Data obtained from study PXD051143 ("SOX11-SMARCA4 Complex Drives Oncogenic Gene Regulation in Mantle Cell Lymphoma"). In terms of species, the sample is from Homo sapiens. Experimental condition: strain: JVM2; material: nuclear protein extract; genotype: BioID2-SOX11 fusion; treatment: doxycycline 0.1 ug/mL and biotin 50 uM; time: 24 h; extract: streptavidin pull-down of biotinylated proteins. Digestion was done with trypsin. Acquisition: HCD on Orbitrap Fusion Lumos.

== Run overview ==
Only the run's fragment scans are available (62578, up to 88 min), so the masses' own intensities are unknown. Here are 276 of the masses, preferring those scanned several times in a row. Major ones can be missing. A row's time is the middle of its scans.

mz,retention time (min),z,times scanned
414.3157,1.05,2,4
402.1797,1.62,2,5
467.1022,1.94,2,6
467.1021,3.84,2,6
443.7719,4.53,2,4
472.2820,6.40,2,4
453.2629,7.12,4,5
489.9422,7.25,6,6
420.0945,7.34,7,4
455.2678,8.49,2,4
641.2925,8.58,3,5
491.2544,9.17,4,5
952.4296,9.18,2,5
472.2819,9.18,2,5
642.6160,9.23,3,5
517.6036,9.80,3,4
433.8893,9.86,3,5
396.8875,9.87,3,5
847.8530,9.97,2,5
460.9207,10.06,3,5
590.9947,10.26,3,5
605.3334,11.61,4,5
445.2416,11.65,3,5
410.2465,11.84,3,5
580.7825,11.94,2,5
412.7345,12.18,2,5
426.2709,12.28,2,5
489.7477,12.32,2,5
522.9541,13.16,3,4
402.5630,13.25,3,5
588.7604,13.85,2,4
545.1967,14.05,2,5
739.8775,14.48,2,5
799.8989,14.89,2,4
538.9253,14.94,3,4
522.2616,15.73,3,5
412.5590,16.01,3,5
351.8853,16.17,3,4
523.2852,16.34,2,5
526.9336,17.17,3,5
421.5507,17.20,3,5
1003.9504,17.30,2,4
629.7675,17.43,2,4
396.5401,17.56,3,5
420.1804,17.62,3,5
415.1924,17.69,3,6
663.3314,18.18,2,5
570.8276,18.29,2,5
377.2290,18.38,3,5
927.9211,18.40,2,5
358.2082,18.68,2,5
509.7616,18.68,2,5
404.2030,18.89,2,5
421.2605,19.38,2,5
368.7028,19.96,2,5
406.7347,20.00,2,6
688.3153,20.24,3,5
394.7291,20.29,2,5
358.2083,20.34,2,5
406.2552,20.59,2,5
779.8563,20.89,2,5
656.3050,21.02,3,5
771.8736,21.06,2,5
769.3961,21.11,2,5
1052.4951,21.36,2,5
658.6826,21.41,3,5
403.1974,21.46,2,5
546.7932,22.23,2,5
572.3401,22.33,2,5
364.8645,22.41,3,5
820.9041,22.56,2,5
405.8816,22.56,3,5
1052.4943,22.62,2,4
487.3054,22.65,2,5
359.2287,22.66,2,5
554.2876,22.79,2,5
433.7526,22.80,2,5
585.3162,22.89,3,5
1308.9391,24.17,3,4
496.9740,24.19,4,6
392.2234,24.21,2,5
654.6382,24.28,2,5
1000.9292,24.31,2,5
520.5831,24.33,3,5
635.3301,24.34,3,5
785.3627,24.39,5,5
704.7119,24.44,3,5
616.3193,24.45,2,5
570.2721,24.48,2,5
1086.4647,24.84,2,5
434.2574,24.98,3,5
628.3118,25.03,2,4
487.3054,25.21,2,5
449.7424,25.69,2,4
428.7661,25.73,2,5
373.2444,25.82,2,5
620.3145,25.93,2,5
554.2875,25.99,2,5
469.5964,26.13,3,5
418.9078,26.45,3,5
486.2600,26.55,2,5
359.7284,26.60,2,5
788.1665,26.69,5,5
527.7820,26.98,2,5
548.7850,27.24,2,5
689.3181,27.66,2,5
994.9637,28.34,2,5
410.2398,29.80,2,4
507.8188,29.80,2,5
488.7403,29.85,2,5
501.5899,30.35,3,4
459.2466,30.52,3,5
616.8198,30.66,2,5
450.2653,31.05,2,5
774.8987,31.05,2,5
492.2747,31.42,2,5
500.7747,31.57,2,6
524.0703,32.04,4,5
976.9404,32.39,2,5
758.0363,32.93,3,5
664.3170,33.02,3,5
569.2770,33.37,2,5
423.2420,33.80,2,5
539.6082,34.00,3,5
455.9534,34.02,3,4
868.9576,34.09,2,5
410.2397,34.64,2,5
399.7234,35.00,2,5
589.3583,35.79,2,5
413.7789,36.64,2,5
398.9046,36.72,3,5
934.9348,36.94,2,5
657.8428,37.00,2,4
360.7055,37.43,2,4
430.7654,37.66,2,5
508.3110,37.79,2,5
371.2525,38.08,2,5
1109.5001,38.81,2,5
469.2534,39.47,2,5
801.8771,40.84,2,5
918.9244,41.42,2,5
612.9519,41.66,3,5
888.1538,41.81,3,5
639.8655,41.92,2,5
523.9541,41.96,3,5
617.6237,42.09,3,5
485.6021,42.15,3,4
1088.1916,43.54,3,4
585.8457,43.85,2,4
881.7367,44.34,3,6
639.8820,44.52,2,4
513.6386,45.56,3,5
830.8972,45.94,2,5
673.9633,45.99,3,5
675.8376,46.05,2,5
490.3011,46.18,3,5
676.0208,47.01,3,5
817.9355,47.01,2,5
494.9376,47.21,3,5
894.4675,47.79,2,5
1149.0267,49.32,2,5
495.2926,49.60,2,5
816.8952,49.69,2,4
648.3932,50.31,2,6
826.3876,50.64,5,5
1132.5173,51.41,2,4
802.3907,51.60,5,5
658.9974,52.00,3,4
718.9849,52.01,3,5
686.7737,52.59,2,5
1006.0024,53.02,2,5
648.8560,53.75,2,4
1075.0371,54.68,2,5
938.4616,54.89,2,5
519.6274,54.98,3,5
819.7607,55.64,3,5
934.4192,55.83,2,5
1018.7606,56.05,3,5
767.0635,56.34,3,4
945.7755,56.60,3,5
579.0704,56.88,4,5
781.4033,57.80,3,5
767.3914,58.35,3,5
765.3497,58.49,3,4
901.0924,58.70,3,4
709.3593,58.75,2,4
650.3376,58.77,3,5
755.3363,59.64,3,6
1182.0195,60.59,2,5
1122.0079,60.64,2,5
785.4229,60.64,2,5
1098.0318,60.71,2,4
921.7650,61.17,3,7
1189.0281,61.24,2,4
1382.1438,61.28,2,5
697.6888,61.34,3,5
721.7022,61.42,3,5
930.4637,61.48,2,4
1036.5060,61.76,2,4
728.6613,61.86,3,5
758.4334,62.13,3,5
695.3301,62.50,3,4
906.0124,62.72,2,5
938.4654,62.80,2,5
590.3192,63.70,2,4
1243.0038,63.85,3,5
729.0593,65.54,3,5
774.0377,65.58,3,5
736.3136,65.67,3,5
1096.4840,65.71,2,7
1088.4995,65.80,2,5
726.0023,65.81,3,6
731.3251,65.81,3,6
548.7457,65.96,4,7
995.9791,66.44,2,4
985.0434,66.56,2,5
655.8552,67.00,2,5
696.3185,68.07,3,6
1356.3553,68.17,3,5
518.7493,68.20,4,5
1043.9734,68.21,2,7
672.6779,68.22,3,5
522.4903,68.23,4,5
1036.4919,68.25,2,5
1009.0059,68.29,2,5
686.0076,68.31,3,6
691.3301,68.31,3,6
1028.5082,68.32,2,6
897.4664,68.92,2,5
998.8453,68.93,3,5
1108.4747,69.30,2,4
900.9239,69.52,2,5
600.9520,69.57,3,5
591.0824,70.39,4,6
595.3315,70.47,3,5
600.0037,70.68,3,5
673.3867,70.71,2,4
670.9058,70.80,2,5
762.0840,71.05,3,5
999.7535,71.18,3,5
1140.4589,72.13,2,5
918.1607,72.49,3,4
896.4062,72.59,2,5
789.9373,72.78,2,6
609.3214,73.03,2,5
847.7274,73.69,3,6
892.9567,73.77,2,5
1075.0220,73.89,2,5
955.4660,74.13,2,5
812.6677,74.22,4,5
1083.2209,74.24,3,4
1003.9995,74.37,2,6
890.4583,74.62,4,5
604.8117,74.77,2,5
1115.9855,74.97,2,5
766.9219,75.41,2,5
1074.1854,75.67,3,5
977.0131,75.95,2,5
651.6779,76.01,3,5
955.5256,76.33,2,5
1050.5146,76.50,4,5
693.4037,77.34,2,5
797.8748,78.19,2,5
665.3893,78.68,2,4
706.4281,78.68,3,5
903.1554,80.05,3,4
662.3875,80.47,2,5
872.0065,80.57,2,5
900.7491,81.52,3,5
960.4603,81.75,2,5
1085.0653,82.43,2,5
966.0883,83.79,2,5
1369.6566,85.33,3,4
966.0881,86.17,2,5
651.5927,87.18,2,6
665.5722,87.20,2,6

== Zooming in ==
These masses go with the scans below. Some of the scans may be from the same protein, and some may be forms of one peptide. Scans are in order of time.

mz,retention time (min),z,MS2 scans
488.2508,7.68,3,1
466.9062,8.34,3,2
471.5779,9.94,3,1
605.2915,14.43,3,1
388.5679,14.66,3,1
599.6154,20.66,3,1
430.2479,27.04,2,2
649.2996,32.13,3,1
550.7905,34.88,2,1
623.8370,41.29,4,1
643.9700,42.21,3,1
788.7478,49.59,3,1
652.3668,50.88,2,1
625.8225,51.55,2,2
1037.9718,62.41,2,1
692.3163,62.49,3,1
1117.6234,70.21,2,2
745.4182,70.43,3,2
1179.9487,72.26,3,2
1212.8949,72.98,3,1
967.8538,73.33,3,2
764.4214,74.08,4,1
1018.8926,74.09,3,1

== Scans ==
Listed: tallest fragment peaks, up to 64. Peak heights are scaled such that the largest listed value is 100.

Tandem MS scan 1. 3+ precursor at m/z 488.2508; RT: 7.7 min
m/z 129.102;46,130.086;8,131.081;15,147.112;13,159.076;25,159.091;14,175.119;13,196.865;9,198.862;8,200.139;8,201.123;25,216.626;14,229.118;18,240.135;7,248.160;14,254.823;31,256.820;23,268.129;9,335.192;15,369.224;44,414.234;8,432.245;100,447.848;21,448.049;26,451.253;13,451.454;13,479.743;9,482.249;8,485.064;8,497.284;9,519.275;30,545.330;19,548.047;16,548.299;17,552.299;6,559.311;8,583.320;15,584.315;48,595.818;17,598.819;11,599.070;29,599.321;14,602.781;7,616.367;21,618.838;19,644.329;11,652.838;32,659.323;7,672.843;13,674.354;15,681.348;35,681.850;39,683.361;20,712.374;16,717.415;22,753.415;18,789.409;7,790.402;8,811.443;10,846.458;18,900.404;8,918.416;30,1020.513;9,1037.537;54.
Call: TGNSEKETALPSTK [very high]
Peaks accounted for: 129.102 y1-H2O, 130.086 y1-NH3, 131.081 a2, 147.112 y1, 159.076 b2, 216.626 y4++, 248.160 y2, 335.192 y3, 414.234 y4-H2O, 432.245 y4, 482.249 parent-H2O+++, 545.330 y5, 552.299 y10++, 595.818 y11++, 616.367 y6, 644.329 y12-NH3++, 652.838 y12++, 681.348 y13++, 681.850 y13++ 13C, 717.415 y7, 846.458 y8, 900.404 b9-H2O, 918.416 b9
Further peaks fit a co-eluting peptide: VEAKPEVQSQPPR/3 at m/z 488.93, with 175.119 y1, 229.118 b2, 369.224 y3, 497.284 y4, 584.315 y5, 712.374 y6, 753.415 b7, 811.443 y7, 1037.537 y9

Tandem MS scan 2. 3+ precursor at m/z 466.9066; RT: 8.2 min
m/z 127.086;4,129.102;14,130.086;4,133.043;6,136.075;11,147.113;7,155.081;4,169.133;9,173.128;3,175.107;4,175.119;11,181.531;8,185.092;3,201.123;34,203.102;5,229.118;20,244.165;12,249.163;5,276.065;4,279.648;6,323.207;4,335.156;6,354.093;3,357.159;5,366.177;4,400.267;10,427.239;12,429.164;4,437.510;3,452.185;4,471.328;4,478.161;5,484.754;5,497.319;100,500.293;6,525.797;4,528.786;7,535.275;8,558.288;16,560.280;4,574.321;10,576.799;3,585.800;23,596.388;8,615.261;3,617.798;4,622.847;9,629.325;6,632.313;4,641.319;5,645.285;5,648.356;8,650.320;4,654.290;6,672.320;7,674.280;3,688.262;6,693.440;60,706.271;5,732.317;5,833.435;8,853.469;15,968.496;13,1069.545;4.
Call: VETTDC(cam)PVPPKR [very high]
Peaks accounted for: 133.043 immonium C(cam), 175.107 int. TT-CO, 175.119 y1, 185.092 int. TT-H2O, 201.123 a2, 203.102 int. TT, 229.118 b2, 249.163 y4++, 276.065 int. DC(cam), 323.207 int. PPK, 357.159 int. C(cam)PV, 400.267 y3, 427.239 y7++, 478.161 int. TTDC(cam), 484.754 y8++, 497.319 y4, 535.275 y9++, 576.799 y10-H2O++, 585.800 y10++, 596.388 y5, 641.319 y11-H2O++, 650.320 y11++, 688.262 b6-H2O, 693.440 y6, 706.271 b6, 853.469 y7, 968.496 y8, 1069.545 y9

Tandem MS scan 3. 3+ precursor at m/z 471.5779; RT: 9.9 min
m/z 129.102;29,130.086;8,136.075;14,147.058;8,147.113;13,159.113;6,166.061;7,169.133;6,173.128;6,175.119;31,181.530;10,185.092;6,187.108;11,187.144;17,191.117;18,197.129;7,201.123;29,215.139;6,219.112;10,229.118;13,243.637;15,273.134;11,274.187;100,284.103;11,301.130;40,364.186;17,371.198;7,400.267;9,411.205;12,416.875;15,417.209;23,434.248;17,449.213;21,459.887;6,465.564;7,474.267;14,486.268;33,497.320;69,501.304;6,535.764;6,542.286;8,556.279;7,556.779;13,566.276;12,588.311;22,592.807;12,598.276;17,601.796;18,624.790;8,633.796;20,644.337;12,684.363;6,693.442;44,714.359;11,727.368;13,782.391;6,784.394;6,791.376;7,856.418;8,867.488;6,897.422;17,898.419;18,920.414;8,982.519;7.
Compared with scan 2, this peptide measures about 14.01 Da heavier. Recurring here: scan 2's b2, y1, y3, y4 and y6. Moved by the same mass, divided by the ion's charge: that scan's y7 to 867.488, y7++ to 434.248, y8 to 982.519, y9++ to 542.286, y10++ to 592.807.
Call: VETTDC(pam)PVPPKR [high]
Peaks accounted for: 175.119 y1, 201.123 a2, 229.118 b2, 400.267 y3, 434.248 y7++, 497.320 y4, 542.286 y9++, 592.807 y10++, 693.442 y6, 867.488 y7, 982.519 y8

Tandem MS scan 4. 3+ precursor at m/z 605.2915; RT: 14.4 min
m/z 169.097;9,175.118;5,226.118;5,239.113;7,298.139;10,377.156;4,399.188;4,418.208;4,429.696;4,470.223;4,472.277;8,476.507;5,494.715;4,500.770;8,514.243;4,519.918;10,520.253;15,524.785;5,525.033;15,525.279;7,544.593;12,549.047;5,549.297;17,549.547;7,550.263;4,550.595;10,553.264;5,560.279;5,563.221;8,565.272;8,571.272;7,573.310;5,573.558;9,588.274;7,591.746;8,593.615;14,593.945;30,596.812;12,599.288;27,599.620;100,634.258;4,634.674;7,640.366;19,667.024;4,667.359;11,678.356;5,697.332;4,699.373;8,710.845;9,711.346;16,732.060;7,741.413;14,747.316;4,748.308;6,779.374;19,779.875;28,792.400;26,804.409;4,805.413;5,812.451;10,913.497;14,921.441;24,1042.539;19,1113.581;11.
Call: QQHGEANKENIRQDF [very high]
Peaks accounted for: 239.113 b2-H2O, 377.156 b3-NH3, 519.918 y13+++, 520.253 y13+++ 13C, 563.221 b5-NH3, 565.272 y4, 599.288 parent-H2O+++, 599.620 parent-NH3+++, 634.258 b6-NH3, 678.356 y5, 710.845 y12++, 711.346 y12++ 13C, 747.316 b7-H2O, 779.374 y13++, 779.875 y13++ 13C, 792.400 y6, 921.441 y7

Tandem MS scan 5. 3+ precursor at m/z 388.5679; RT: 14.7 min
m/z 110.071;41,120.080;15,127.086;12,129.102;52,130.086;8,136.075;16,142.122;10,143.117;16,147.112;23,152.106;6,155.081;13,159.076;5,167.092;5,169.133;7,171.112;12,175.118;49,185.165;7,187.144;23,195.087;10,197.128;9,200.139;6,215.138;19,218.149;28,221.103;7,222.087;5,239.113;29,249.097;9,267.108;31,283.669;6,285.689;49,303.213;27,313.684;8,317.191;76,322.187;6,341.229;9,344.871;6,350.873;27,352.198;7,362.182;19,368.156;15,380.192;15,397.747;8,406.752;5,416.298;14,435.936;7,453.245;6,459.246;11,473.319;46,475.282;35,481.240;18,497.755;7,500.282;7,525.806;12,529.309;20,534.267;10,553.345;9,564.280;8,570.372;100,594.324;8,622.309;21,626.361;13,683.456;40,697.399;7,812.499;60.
Call: LTHELPGIKR [very high]
Peaks accounted for: 110.071 immonium H, 127.086 int. PG-CO, 143.117 int. GI-CO, 155.081 int. PG, 171.112 int. GI, 175.118 y1, 187.144 a2, 197.128 b2-H2O, 200.139 y3-NH3++, 215.138 b2, 221.103 int. TH-H2O, 239.113 int. TH, 249.097 int. HE-H2O, 267.108 int. HE, 285.689 y5++, 303.213 y2, 317.191 y8+++, 350.873 y9+++, 352.198 b3, 362.182 int. HEL-H2O, 368.156 int. THE, 380.192 int. HEL, 397.747 y7-H2O++, 406.752 y7++, 416.298 y3, 453.245 a4, 473.319 y4, 475.282 y8++, 481.240 b4, 525.806 y9++, 553.345 y5-NH3, 570.372 y5, 594.324 b5, 683.456 y6, 812.499 y7

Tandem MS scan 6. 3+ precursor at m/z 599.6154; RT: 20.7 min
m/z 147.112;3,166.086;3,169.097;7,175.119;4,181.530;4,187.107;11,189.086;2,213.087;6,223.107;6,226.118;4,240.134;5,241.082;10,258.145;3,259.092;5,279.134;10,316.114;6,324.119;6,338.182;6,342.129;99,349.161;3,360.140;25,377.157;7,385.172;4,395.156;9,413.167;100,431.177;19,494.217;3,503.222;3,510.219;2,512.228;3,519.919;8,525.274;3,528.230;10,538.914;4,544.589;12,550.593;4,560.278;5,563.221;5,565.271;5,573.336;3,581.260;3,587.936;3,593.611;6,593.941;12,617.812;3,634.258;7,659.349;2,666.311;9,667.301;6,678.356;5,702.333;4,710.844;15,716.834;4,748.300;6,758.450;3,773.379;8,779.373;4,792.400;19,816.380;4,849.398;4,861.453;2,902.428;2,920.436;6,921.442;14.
Compared with scan 4, this peptide measures about 17.03 Da lighter. The peaks in common include that scan's y4, y5, y6, y7, y12++, y13++ and y13+++.
Call: (pyro)-QQHGEANKENIRQDF [very high]
Peaks accounted for: 166.086 y1, 349.161 a3, 377.157 b3, 494.217 b9-H2O++, 503.222 b9++, 519.919 y13+++, 525.274 y8++, 563.221 b5, 565.271 y4, 593.611 parent-H2O+++, 593.941 parent-NH3+++, 617.812 y10++, 634.258 b6, 678.356 y5, 702.333 y12-NH3++, 710.844 y12++, 748.300 b7, 779.373 y13++, 792.400 y6, 816.380 b14++, 921.442 y7

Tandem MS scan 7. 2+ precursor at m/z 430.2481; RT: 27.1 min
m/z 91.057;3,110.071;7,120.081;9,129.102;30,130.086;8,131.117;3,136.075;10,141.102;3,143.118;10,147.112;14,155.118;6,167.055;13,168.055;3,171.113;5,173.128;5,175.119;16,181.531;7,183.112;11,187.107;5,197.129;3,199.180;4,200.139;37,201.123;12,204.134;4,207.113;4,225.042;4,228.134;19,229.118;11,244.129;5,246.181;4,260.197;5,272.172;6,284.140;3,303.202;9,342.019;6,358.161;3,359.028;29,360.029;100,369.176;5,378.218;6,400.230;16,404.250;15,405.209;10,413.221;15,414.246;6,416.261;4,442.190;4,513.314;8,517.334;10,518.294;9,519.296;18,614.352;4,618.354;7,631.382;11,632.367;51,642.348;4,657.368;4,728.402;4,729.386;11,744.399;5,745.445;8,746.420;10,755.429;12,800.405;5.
Call: NLDITGVK [very high]
Peaks accounted for: 129.102 y1-H2O, 130.086 y1-NH3, 147.112 y1, 200.139 a2, 228.134 b2, 246.181 y2, 303.202 y3, 404.250 y4, 517.334 y5, 614.352 y6-H2O, 632.367 y6, 745.445 y7

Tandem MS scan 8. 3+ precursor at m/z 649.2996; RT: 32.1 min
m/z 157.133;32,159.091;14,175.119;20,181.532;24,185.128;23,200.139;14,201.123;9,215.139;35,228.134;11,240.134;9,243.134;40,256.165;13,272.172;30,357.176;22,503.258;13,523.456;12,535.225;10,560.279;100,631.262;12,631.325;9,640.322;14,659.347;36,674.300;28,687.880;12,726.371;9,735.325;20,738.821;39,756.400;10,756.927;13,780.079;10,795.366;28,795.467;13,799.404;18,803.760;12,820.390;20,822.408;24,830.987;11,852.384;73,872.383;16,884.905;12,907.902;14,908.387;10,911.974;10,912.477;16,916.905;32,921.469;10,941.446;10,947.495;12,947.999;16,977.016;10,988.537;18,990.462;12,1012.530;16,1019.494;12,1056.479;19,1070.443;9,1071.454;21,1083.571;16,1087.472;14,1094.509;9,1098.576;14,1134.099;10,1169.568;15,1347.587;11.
Call: IENLELM(ox)SQHGC(cam)NAWK [very high]
Peaks accounted for: 159.091 immonium W, 215.139 a2, 243.134 b2, 357.176 b3, 674.300 y11++, 735.325 y6, 738.821 y12++, 795.366 y13++, 820.390 y14-CH4SO++, 852.384 y14++, 872.383 y7, 884.905 y15-CH4SO++, 907.902 y15-H2O++, 908.387 y15-NH3++, 916.905 y15++, 1070.443 y9-NH3, 1087.472 y9, 1347.587 y11

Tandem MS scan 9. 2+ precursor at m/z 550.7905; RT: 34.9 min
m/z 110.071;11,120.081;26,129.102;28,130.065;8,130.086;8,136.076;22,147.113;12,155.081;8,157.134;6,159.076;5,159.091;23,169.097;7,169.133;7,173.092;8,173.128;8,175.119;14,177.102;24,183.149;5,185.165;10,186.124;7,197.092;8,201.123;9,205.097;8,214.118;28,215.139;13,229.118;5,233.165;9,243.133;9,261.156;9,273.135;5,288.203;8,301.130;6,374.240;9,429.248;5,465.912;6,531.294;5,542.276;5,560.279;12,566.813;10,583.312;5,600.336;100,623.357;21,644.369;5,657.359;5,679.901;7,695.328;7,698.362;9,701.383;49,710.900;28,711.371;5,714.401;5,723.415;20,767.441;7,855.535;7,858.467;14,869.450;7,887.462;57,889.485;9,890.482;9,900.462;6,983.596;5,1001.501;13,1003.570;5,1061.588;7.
Call: VNWTPEINK [very high]
Peaks accounted for: 129.102 y1-H2O, 130.086 y1-NH3, 147.113 y1, 159.091 immonium W, 186.124 a2, 197.092 b2-NH3, 214.118 b2, 215.139 int. EI-CO, 243.133 int. EI, 261.156 y2, 273.135 int. NW-CO, 301.130 int. NW, 374.240 y3, 542.276 parent-NH3++, 583.312 y5-NH3, 600.336 y5, 701.383 y6, 869.450 y7-H2O, 887.462 y7, 1001.501 y8

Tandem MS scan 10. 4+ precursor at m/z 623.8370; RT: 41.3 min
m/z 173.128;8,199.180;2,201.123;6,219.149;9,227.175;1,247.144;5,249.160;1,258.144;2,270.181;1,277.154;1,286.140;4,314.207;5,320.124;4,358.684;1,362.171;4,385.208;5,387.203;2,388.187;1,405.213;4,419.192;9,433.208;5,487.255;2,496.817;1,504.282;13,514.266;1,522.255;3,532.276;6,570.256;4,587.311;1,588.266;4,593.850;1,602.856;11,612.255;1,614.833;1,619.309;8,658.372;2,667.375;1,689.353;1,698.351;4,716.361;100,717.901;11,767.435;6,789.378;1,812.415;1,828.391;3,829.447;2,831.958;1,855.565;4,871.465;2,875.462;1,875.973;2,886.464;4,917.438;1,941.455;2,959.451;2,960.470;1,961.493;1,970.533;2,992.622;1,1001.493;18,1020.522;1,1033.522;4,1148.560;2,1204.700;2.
Call: SILLGSGDSEVTEPDHPVLASIKK [very high]
Peaks accounted for: 173.128 a2, 201.123 b2, 258.144 int. LGS, 314.207 b3, 496.817 y9++, 593.850 y11-H2O++, 602.856 y11++, 658.372 y12-H2O++, 667.375 y12++, 689.353 y20+++, 717.901 y13++, 767.435 y14++, 812.415 b9-H2O, 831.958 y15++, 855.565 y8, 875.462 y16++, 917.438 b18++, 941.455 b10-H2O, 961.493 y18++, 992.622 y9, 1033.522 y20++, 1204.700 y11
Further peaks fit a co-eluting peptide: VFDGIPPPYDK/2 at m/z 624.32, with 247.144 b2, 362.171 b3, 419.192 b4, 522.255 y4, 532.276 b5, 619.309 y5, 716.361 y6, 829.447 y7, 886.464 y8, 1001.493 y9, 1148.560 y10

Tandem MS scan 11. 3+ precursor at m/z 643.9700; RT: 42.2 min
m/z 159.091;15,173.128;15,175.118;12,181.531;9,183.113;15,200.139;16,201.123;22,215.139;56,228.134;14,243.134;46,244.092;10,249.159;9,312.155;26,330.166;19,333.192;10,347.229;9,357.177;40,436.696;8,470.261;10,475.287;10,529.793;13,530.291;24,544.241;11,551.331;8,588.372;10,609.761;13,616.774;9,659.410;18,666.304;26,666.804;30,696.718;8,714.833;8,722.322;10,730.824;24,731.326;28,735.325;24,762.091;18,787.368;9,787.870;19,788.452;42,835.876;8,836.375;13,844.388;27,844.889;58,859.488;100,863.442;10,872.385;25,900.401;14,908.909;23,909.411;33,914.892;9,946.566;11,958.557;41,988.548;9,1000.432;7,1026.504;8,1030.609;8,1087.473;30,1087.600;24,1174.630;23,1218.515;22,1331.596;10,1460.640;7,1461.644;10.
Relative to scan 8, the neutral mass is about 15.99 Da lighter. The peaks in common include scan 8's b2, b3, y6, y7 and y9. Shifted by that mass, divided by the ion's charge: scan 8's y11 to 1331.596, y11++ to 666.304, y12++ to 730.824, y13++ to 787.368, y14++ to 844.388.
Call: IENLELMSQHGC(cam)NAWK [very high]
Peaks accounted for: 159.091 immonium W, 215.139 a2, 243.134 b2, 333.192 y2, 357.177 b3, 436.696 y7++, 470.261 b4, 544.241 y9++, 609.761 y10++, 666.304 y11++, 666.804 y11++ 13C, 730.824 y12++, 731.326 y12++ 13C, 735.325 y6, 787.368 y13++, 835.876 y14-NH3++, 836.375 y14-NH3++ 13C, 844.388 y14++, 872.385 y7, 900.401 y15-NH3++, 908.909 y15++, 909.411 y15++ 13C, 1087.473 y9, 1218.515 y10, 1331.596 y11, 1460.640 y12, 1461.644 y12 13C

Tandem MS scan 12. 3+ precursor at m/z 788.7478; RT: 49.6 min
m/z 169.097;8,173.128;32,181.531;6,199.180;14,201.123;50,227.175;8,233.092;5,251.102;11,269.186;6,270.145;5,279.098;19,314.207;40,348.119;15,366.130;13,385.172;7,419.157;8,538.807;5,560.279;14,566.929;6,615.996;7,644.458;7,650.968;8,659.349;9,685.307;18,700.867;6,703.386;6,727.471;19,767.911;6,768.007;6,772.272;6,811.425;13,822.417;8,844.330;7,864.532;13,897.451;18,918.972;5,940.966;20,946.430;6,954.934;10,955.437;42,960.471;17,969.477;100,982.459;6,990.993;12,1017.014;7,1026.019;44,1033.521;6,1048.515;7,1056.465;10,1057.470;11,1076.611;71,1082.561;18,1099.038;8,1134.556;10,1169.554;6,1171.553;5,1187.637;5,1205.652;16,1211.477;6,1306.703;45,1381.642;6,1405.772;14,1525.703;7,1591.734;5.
Relative to scan 10, the neutral mass is about 128.10 Da lighter. Recurring here: that scan's b2 and b3. Moved by the same mass, divided by the ion's charge: that scan's y8 to 727.471 (y7 here), y9 to 864.532 (y8 here), y11 to 1076.611 (y10 here), y11++ to 538.807 (y10++ here), y14++ to 703.386 (y13++ here).
Call: SILLGSGDSEVTEPDHPVLASIK [very high]
Peaks accounted for: 173.128 a2, 199.180 int. IL-CO, 201.123 b2, 227.175 int. IL, 314.207 b3, 538.807 y10++, 659.349 int. PDHPVL, 703.386 y13++, 727.471 y7, 767.911 y14++, 811.425 y15++, 864.532 y8, 897.451 y17++, 940.966 y18++, 960.471 y19-H2O++, 969.477 y19++, 1017.014 y20-H2O++, 1026.019 y20++, 1076.611 y10, 1082.561 y21++, 1187.637 y11-H2O, 1205.652 y11, 1306.703 y12, 1405.772 y13

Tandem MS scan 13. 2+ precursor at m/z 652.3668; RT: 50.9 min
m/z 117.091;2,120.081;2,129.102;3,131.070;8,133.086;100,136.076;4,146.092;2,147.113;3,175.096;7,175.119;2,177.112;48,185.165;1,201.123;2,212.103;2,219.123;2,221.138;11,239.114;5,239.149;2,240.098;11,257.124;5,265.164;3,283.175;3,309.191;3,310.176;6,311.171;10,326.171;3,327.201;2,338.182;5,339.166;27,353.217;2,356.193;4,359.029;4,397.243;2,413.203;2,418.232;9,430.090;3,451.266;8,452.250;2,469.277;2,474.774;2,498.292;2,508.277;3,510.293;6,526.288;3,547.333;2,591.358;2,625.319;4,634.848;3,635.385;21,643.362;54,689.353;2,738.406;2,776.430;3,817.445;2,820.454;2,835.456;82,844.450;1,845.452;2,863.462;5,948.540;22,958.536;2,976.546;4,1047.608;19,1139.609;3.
Call: QQVLPLDSIYK [very high]
Peaks accounted for: 129.102 y1-H2O, 136.076 immonium Y, 147.113 y1, 201.123 int. SI, 239.114 b2-H2O, 240.098 b2-NH3, 257.124 b2, 310.176 y2, 326.171 int. PLD, 338.182 b3-H2O, 339.166 b3-NH3, 356.193 b3, 413.203 int. PLDS, 418.232 y7++, 451.266 b4-H2O, 452.250 b4-NH3, 469.277 b4, 474.774 y8++, 510.293 y4, 526.288 int. PLDSI, 625.319 y5, 643.362 parent-H2O++, 689.353 int. PLDSIY, 738.406 y6, 776.430 b7-H2O, 817.445 y7-H2O, 835.456 y7, 863.462 b8-H2O, 948.540 y8, 976.546 b9-H2O, 1047.608 y9, 1139.609 b10-H2O

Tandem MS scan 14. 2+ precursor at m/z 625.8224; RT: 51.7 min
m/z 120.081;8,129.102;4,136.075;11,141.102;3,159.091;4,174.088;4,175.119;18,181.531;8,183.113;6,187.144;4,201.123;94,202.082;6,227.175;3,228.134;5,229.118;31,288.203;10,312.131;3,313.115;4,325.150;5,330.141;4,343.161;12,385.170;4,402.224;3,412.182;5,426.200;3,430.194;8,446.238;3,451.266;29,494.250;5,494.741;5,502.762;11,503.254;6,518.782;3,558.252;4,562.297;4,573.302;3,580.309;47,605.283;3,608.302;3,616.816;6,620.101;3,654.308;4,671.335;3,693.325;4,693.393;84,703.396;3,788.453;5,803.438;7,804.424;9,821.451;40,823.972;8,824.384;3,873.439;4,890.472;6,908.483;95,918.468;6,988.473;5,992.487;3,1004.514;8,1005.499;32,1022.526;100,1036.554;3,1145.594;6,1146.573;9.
Call: DLNSQLEYLR [very high]
Peaks accounted for: 136.075 immonium Y, 174.088 int. NS-CO, 175.119 y1, 201.123 a2, 202.082 int. NS, 228.134 int. LN, 229.118 b2, 288.203 y2, 312.131 int. NSQ-H2O, 325.150 b3-H2O, 330.141 int. NSQ, 343.161 b3, 402.224 y6-H2O++, 412.182 b4-H2O, 430.194 b4, 451.266 y3, 502.762 y8-H2O++, 503.254 y8-NH3++, 558.252 b5, 562.297 y4-H2O, 580.309 y4, 616.816 parent-H2O++, 654.308 b6-NH3, 671.335 b6, 693.393 y5, 803.438 y6-H2O, 804.424 y6-NH3, 821.451 y6, 890.472 y7-H2O, 908.483 y7, 1004.514 y8-H2O, 1005.499 y8-NH3, 1022.526 y8

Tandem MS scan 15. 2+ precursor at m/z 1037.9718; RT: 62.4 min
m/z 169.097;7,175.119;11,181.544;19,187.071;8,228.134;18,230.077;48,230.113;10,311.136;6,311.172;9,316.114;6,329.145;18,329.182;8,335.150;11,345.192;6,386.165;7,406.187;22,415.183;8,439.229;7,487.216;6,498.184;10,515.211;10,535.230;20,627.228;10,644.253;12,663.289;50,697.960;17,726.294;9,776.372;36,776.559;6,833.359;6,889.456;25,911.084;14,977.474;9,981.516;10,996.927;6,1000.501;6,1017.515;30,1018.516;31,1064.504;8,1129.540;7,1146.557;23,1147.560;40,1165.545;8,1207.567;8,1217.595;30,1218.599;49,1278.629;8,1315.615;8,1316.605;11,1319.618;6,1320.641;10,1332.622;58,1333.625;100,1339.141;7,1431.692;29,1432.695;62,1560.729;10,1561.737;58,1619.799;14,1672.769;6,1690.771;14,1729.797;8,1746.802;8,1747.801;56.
Call: DNVGEEVDAEQLIQEAC(cam)R [very high]
Peaks accounted for: 175.119 y1, 187.071 int. GE, 230.077 b2, 311.136 b3-H2O, 316.114 int. GEE, 329.145 b3, 335.150 y2, 386.165 b4, 406.187 y3, 415.183 int. VGEE, 487.216 a5, 498.184 b5-NH3, 515.211 b5, 535.230 y4, 627.228 b6-NH3, 644.253 b6, 663.289 y5, 726.294 b7-NH3, 776.372 y6, 889.456 y7, 1017.515 y8, 1018.516 y8 13C, 1129.540 y9-NH3, 1146.557 y9, 1217.595 y10, 1332.622 y11, 1431.692 y12, 1560.729 y13, 1746.802 y15

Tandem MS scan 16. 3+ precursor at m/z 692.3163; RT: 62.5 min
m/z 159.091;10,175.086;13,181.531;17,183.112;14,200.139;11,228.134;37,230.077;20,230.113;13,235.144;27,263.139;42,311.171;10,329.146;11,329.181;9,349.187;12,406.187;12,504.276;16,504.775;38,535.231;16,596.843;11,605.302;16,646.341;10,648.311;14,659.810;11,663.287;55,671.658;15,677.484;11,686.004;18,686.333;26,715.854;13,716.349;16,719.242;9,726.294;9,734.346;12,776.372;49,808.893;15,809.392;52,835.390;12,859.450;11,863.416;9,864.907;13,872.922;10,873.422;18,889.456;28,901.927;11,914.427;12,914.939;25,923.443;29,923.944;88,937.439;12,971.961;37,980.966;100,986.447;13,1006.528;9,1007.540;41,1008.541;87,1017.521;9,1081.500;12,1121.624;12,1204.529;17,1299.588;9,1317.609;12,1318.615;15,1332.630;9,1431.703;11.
Same neutral mass as scan 15, in a different charge state and at about the same time. The peaks in common include scan 15's y3, y4, y5, y6, y7, y8, y11 and y12.
Call: DNVGEEVDAEQLIQEAC(cam)R [very high]
Peaks accounted for: 230.077 b2, 329.146 b3, 406.187 y3, 535.231 y4, 663.287 y5, 716.349 y12++, 726.294 b7-NH3, 776.372 y6, 864.907 y15-H2O++, 889.456 y7, 914.427 y16-H2O++, 914.939 y16-NH3++, 923.443 y16++, 971.961 y17-NH3++, 1017.521 y8, 1299.588 b12, 1332.630 y11, 1431.703 y12

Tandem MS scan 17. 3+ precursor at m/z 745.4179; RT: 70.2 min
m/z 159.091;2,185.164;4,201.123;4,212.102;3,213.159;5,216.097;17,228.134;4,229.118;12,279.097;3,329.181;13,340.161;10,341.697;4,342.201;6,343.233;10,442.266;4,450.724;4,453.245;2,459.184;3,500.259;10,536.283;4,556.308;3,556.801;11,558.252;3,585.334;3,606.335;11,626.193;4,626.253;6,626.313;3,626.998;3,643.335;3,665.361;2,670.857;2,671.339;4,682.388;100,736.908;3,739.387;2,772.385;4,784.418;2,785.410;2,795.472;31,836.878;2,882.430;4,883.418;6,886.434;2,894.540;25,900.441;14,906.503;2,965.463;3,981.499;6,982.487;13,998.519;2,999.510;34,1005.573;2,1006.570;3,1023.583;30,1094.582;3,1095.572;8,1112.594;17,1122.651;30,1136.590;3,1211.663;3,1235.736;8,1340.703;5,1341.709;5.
Call: TNILNSEQVIVEVLPNQPVK [very high]
Peaks accounted for: 185.164 int. VI-CO, 201.123 int. VE-CO, 212.102 int. PN, 213.159 int. VI, 216.097 b2, 228.134 int. NI, 229.118 int. VE, 329.181 b3, 340.161 int. PNQ, 341.697 y6++, 342.201 int. IVE, 343.233 y3, 442.266 b4, 453.245 int. LPNQ, 459.184 int. NSEQ, 536.283 int. PNQPV, 556.308 b5, 585.334 y5, 626.313 b6-NH3, 643.335 b6, 665.361 y6-NH3, 682.388 y6, 772.385 b7, 795.472 y7, 882.430 b8-H2O, 883.418 b8-NH3, 894.540 y8, 900.441 b8, 981.499 b9-H2O, 982.487 b9-NH3, 999.510 b9, 1005.573 y9-H2O, 1006.570 y9-H2O 13C, 1023.583 y9, 1094.582 b10-H2O, 1095.572 b10-NH3, 1112.594 b10, 1122.651 y10, 1211.663 b11, 1235.736 y11, 1340.703 b12, 1341.709 b12 13C

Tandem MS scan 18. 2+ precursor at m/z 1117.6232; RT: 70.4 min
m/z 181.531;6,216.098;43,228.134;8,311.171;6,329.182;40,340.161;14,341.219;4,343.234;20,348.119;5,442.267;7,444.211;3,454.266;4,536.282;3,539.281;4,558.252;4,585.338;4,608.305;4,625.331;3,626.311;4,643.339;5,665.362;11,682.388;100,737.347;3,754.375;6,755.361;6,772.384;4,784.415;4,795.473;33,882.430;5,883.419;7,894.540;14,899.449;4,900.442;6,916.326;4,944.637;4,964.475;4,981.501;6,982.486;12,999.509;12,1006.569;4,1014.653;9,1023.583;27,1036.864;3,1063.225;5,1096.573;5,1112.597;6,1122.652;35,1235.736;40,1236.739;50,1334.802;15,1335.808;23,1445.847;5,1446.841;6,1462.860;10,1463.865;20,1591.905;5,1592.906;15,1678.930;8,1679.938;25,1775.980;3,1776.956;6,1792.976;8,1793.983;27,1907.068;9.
The same neutral mass as scan 17, in a different charge state and at about the same time. Recurring here: that scan's y3, y5, y6, y7, y8, y9, y10 and y11.
Call: TNILNSEQVIVEVLPNQPVK [very high]
Peaks accounted for: 216.098 b2, 228.134 int. NI, 311.171 b3-H2O, 329.182 b3, 340.161 int. PNQ, 341.219 int. NIL, 343.234 y3, 442.267 b4, 444.211 int. LNSE, 454.266 y4-NH3, 536.282 int. PNQPV, 539.281 b5-NH3, 585.338 y5, 625.331 b6-H2O, 626.311 b6-NH3, 643.339 b6, 665.362 y6-NH3, 682.388 y6, 754.375 b7-H2O, 755.361 b7-NH3, 772.384 b7, 795.473 y7, 882.430 b8-H2O, 883.419 b8-NH3, 894.540 y8, 900.442 b8, 981.501 b9-H2O, 982.486 b9-NH3, 999.509 b9, 1023.583 y9, 1112.597 b10, 1122.652 y10, 1235.736 y11, 1236.739 y11 13C, 1334.802 y12, 1335.808 y12 13C, 1445.847 y13-NH3, 1446.841 y13-NH3 13C, 1462.860 y13, 1591.905 y14, 1678.930 y15, 1792.976 y16

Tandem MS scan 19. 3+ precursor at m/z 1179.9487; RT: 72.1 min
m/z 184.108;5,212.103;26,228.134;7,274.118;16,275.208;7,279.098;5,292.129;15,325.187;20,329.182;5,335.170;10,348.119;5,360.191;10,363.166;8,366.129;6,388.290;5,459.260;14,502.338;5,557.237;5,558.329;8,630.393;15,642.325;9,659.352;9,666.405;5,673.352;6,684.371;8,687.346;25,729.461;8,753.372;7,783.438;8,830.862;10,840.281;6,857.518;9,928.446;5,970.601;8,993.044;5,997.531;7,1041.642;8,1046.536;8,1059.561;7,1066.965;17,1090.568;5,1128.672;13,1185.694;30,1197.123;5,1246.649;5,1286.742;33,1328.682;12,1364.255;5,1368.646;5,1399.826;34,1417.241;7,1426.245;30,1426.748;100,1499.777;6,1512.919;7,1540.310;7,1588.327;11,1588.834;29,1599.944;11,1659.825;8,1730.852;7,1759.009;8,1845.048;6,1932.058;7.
Call: FSGAPNLPVYVVDC(cam)SSSGTSILTGSAIQVQNIKK [very high]
Peaks accounted for: 184.108 int. PN-CO, 212.103 int. PN, 228.134 int. NL, 274.118 b3-H2O, 275.208 y2, 292.129 b3, 325.187 int. PNL, 329.182 int. GSAI, 335.170 a4, 360.191 int. PVY, 363.166 b4, 388.290 y3, 459.260 int. PVYV, 502.338 y4, 557.237 b6-NH3, 558.329 int. PVYVV, 630.393 y5, 659.352 a7, 673.352 int. PVYVVD, 684.371 int. PNLPVY, 687.346 b7, 729.461 y6, 857.518 y7, 970.601 y8, 1041.642 y9, 1046.536 b10, 1128.672 y10, 1185.694 y11, 1197.123 y23++, 1246.649 y24++, 1286.742 y12, 1399.826 y13, 1417.241 y27-H2O++, 1426.245 y27++, 1426.748 y27++ 13C, 1512.919 y14, 1588.327 y30++, 1588.834 y30++ 13C, 1599.944 y15, 1845.048 y18, 1932.058 y19

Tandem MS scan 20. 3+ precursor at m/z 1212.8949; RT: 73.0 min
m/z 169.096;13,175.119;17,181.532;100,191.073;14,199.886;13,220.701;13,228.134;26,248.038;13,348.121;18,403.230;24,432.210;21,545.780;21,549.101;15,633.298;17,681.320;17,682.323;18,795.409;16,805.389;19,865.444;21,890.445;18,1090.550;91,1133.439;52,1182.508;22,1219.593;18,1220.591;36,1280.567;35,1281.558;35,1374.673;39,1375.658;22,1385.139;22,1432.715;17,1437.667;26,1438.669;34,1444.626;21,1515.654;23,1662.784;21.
Call: FFLYGDHDGEVYATGGEVQIAM(ox)EPQALYDEVR isolated at M+1 [high]
Peaks accounted for: 175.119 y1, 348.121 int. AM(ox)E, 403.230 y3, 545.780 y9++, 681.320 y5, 682.323 y5 13C, 865.444 y7, 1090.550 y9, 1219.593 y10, 1220.591 y10 13C, 1280.567 b11, 1437.667 y12, 1438.669 y26-NH3++

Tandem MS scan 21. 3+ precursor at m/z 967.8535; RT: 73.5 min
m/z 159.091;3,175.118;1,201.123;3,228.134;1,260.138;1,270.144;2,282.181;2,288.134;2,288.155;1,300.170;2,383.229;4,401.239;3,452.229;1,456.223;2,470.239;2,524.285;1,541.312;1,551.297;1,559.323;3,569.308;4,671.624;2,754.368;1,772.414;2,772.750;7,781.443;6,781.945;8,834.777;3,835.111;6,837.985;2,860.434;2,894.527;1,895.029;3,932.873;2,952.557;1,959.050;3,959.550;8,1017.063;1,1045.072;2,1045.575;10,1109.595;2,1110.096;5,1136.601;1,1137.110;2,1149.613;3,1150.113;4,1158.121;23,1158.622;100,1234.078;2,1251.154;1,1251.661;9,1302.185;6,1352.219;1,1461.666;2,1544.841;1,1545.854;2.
Call: LSVTWPEGDELLPNEVR(me)PAGTPIGALR [very low]; or LSVTWPEGDELLPNE(me)VRPAGTPIGALR [very low]
The site of the modification is ambiguous.
Peaks accounted for (first sequence): 159.091 immonium W, 175.118 y1, 201.123 b2, 270.144 int. SVT-H2O, 282.181 b3-H2O, 288.155 int. SVT, 383.229 b4-H2O, 401.239 b4, 569.308 b5-H2O, 781.443 y15++, 781.945 y15++ 13C, 837.985 y16++, 894.527 y17++, 952.557 y10, 959.050 y18++, 1045.072 y20++, 1109.595 y21++, 1149.613 y22-NH3++, 1150.113 y22-NH3++ 13C, 1158.121 y22++, 1251.154 y23++, 1544.841 y15-NH3, 1545.854 y15-NH3 13C

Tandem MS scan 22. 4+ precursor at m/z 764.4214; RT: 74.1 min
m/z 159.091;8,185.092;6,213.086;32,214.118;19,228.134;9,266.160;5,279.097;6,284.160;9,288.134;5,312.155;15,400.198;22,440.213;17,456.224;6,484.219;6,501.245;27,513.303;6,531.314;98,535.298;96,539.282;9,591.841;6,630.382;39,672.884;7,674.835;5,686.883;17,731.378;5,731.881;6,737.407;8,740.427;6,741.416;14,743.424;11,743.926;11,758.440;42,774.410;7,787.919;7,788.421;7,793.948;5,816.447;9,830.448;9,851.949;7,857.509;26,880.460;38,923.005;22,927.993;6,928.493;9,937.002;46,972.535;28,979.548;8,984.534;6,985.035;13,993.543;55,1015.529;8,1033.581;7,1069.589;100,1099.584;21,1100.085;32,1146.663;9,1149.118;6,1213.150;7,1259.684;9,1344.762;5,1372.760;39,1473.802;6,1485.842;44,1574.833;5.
Call: VNWTPEINKEHLLQGLLPDVQVPTSVK [very high]
Peaks accounted for: 159.091 immonium W, 185.092 int. PD-CO, 213.086 int. PD, 214.118 b2, 228.134 int. IN, 266.160 y5++, 288.134 int. WT, 312.155 int. PDV, 400.198 b3, 440.213 int. PDVQ, 484.219 b4-NH3, 501.245 b4, 513.303 y5-H2O, 531.314 y5, 535.298 y10++, 539.282 int. PDVQV, 591.841 y11++, 630.382 y6, 674.835 b11++, 731.378 b12++, 731.881 b12++ 13C, 740.427 y7-H2O, 741.416 y7-NH3, 758.440 y7, 787.919 b13++, 788.421 b13++ 13C, 851.949 b14++, 857.509 y8, 880.460 b15++, 927.993 b16-H2O++, 928.493 b16-NH3++, 937.002 b16++, 972.535 y9, 984.534 b17-H2O++, 985.035 b17-NH3++, 993.543 b17++, 1069.589 y10, 1099.584 b19++, 1100.085 b19++ 13C, 1149.118 b20++, 1213.150 b21++, 1574.833 b13

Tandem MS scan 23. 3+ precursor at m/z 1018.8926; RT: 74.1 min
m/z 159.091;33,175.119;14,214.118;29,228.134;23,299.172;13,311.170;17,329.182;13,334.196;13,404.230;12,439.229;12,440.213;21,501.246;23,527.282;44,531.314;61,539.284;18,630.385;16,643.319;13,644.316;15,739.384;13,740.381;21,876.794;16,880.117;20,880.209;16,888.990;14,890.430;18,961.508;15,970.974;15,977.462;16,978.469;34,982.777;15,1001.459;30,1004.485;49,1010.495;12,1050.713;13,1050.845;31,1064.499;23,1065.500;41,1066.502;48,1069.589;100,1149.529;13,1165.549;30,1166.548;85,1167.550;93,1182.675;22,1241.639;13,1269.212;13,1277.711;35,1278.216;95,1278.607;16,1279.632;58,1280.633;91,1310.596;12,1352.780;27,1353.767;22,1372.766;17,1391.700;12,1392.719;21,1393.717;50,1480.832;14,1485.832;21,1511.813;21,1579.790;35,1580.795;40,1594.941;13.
Same neutral mass as scan 22, in a different charge state and at about the same time. Shared peaks include that scan's b2, b4, y5, y6 and y10.
Call: VNWTPEINKEHLLQGLLPDVQVPTSVK [high]
Peaks accounted for: 159.091 immonium W, 214.118 b2, 299.172 int. LQG, 440.213 int. PDVQ, 501.246 b4, 531.314 y5, 539.284 int. PDVQV, 630.385 y6, 1069.589 y10, 1182.675 y11, 1269.212 y23-NH3++, 1277.711 y23++, 1278.216 y23++ 13C, 1352.780 y13, 1480.832 y14
Further peaks fit a co-eluting peptide: INTQWLLTSGTTEANAWK/2 at m/z 1017.52, with 228.134 b2, 329.182 b3, 404.230 y3, 643.319 b5, 977.462 y9, 1064.499 y10, 1165.549 y11

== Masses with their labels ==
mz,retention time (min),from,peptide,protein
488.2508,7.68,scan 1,TGNSEKETALPSTK,FIP1L1
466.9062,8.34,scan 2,VETTDC(cam)PVPPKR,SMCHD1
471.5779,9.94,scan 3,VETTDC(pam)PVPPKR,SMCHD1
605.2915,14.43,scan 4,QQHGEANKENIRQDF,BCAS2
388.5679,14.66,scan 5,LTHELPGIKR,DNTTIP1
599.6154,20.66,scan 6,(pyro)-QQHGEANKENIRQDF,BCAS2
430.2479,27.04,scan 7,NLDITGVK,SLTM
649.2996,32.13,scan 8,IENLELM(ox)SQHGC(cam)NAWK,BCAS2
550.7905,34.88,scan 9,VNWTPEINK,SMCHD1
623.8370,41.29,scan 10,SILLGSGDSEVTEPDHPVLASIKK,ZBTB2
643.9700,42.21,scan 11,IENLELMSQHGC(cam)NAWK,BCAS2
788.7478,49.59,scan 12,SILLGSGDSEVTEPDHPVLASIK,ZBTB2
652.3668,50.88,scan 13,QQVLPLDSIYK,SMCHD1
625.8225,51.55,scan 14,DLNSQLEYLR,SMCHD1
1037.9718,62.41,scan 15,DNVGEEVDAEQLIQEAC(cam)R,DNTTIP1
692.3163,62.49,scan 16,DNVGEEVDAEQLIQEAC(cam)R,DNTTIP1
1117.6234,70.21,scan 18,TNILNSEQVIVEVLPNQPVK,SMCHD1
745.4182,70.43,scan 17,TNILNSEQVIVEVLPNQPVK,SMCHD1
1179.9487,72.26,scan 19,FSGAPNLPVYVVDC(cam)SSSGTSILTGSAIQVQNIKK,SMCHD1
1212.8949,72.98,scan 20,FFLYGDHDGEVYATGGEVQIAM(ox)EPQALYDEVR isolated at M+1,SMCHD1
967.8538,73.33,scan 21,LSVTWPEGDELLPNEVR(me)PAGTPIGALR (only a guess),"SMCHD1, if the peptide is right"
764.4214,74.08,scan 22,VNWTPEINKEHLLQGLLPDVQVPTSVK,SMCHD1
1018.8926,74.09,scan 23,VNWTPEINKEHLLQGLLPDVQVPTSVK,SMCHD1

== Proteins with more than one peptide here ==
- Scans 2, 3, 9, 13, 14, 17, 18, 19, 20, 22 and 23: 8 peptides of Structural maintenance of chromosomes flexible hinge domain-containing protein 1 (SMCHD1, A6NHR9). These scans cover residues 631-662, 972-1005, 1093-1119, 1471-1490, 1771-1781, 1925-1934 and 1977-1988 of its 2005 residues. Scan 21 may belong here too.
- Scans 4, 6, 8 and 11: 2 peptides of Pre-mRNA-splicing factor SPF27 (BCAS2, O75934). These scans cover residues 121-136 and 211-225 of its 225 residues.
- Scans 5, 15 and 16: 2 peptides of Deoxynucleotidyltransferase terminal-interacting protein 1 (DNTTIP1, Q9H147). These scans cover residues 102-119 and 139-148 of its 329 residues.
- Scans 10 and 12: 2 peptides of Zinc finger and BTB domain-containing protein 2 (ZBTB2, Q8N680). These scans cover residues 483-506 of its 514 residues.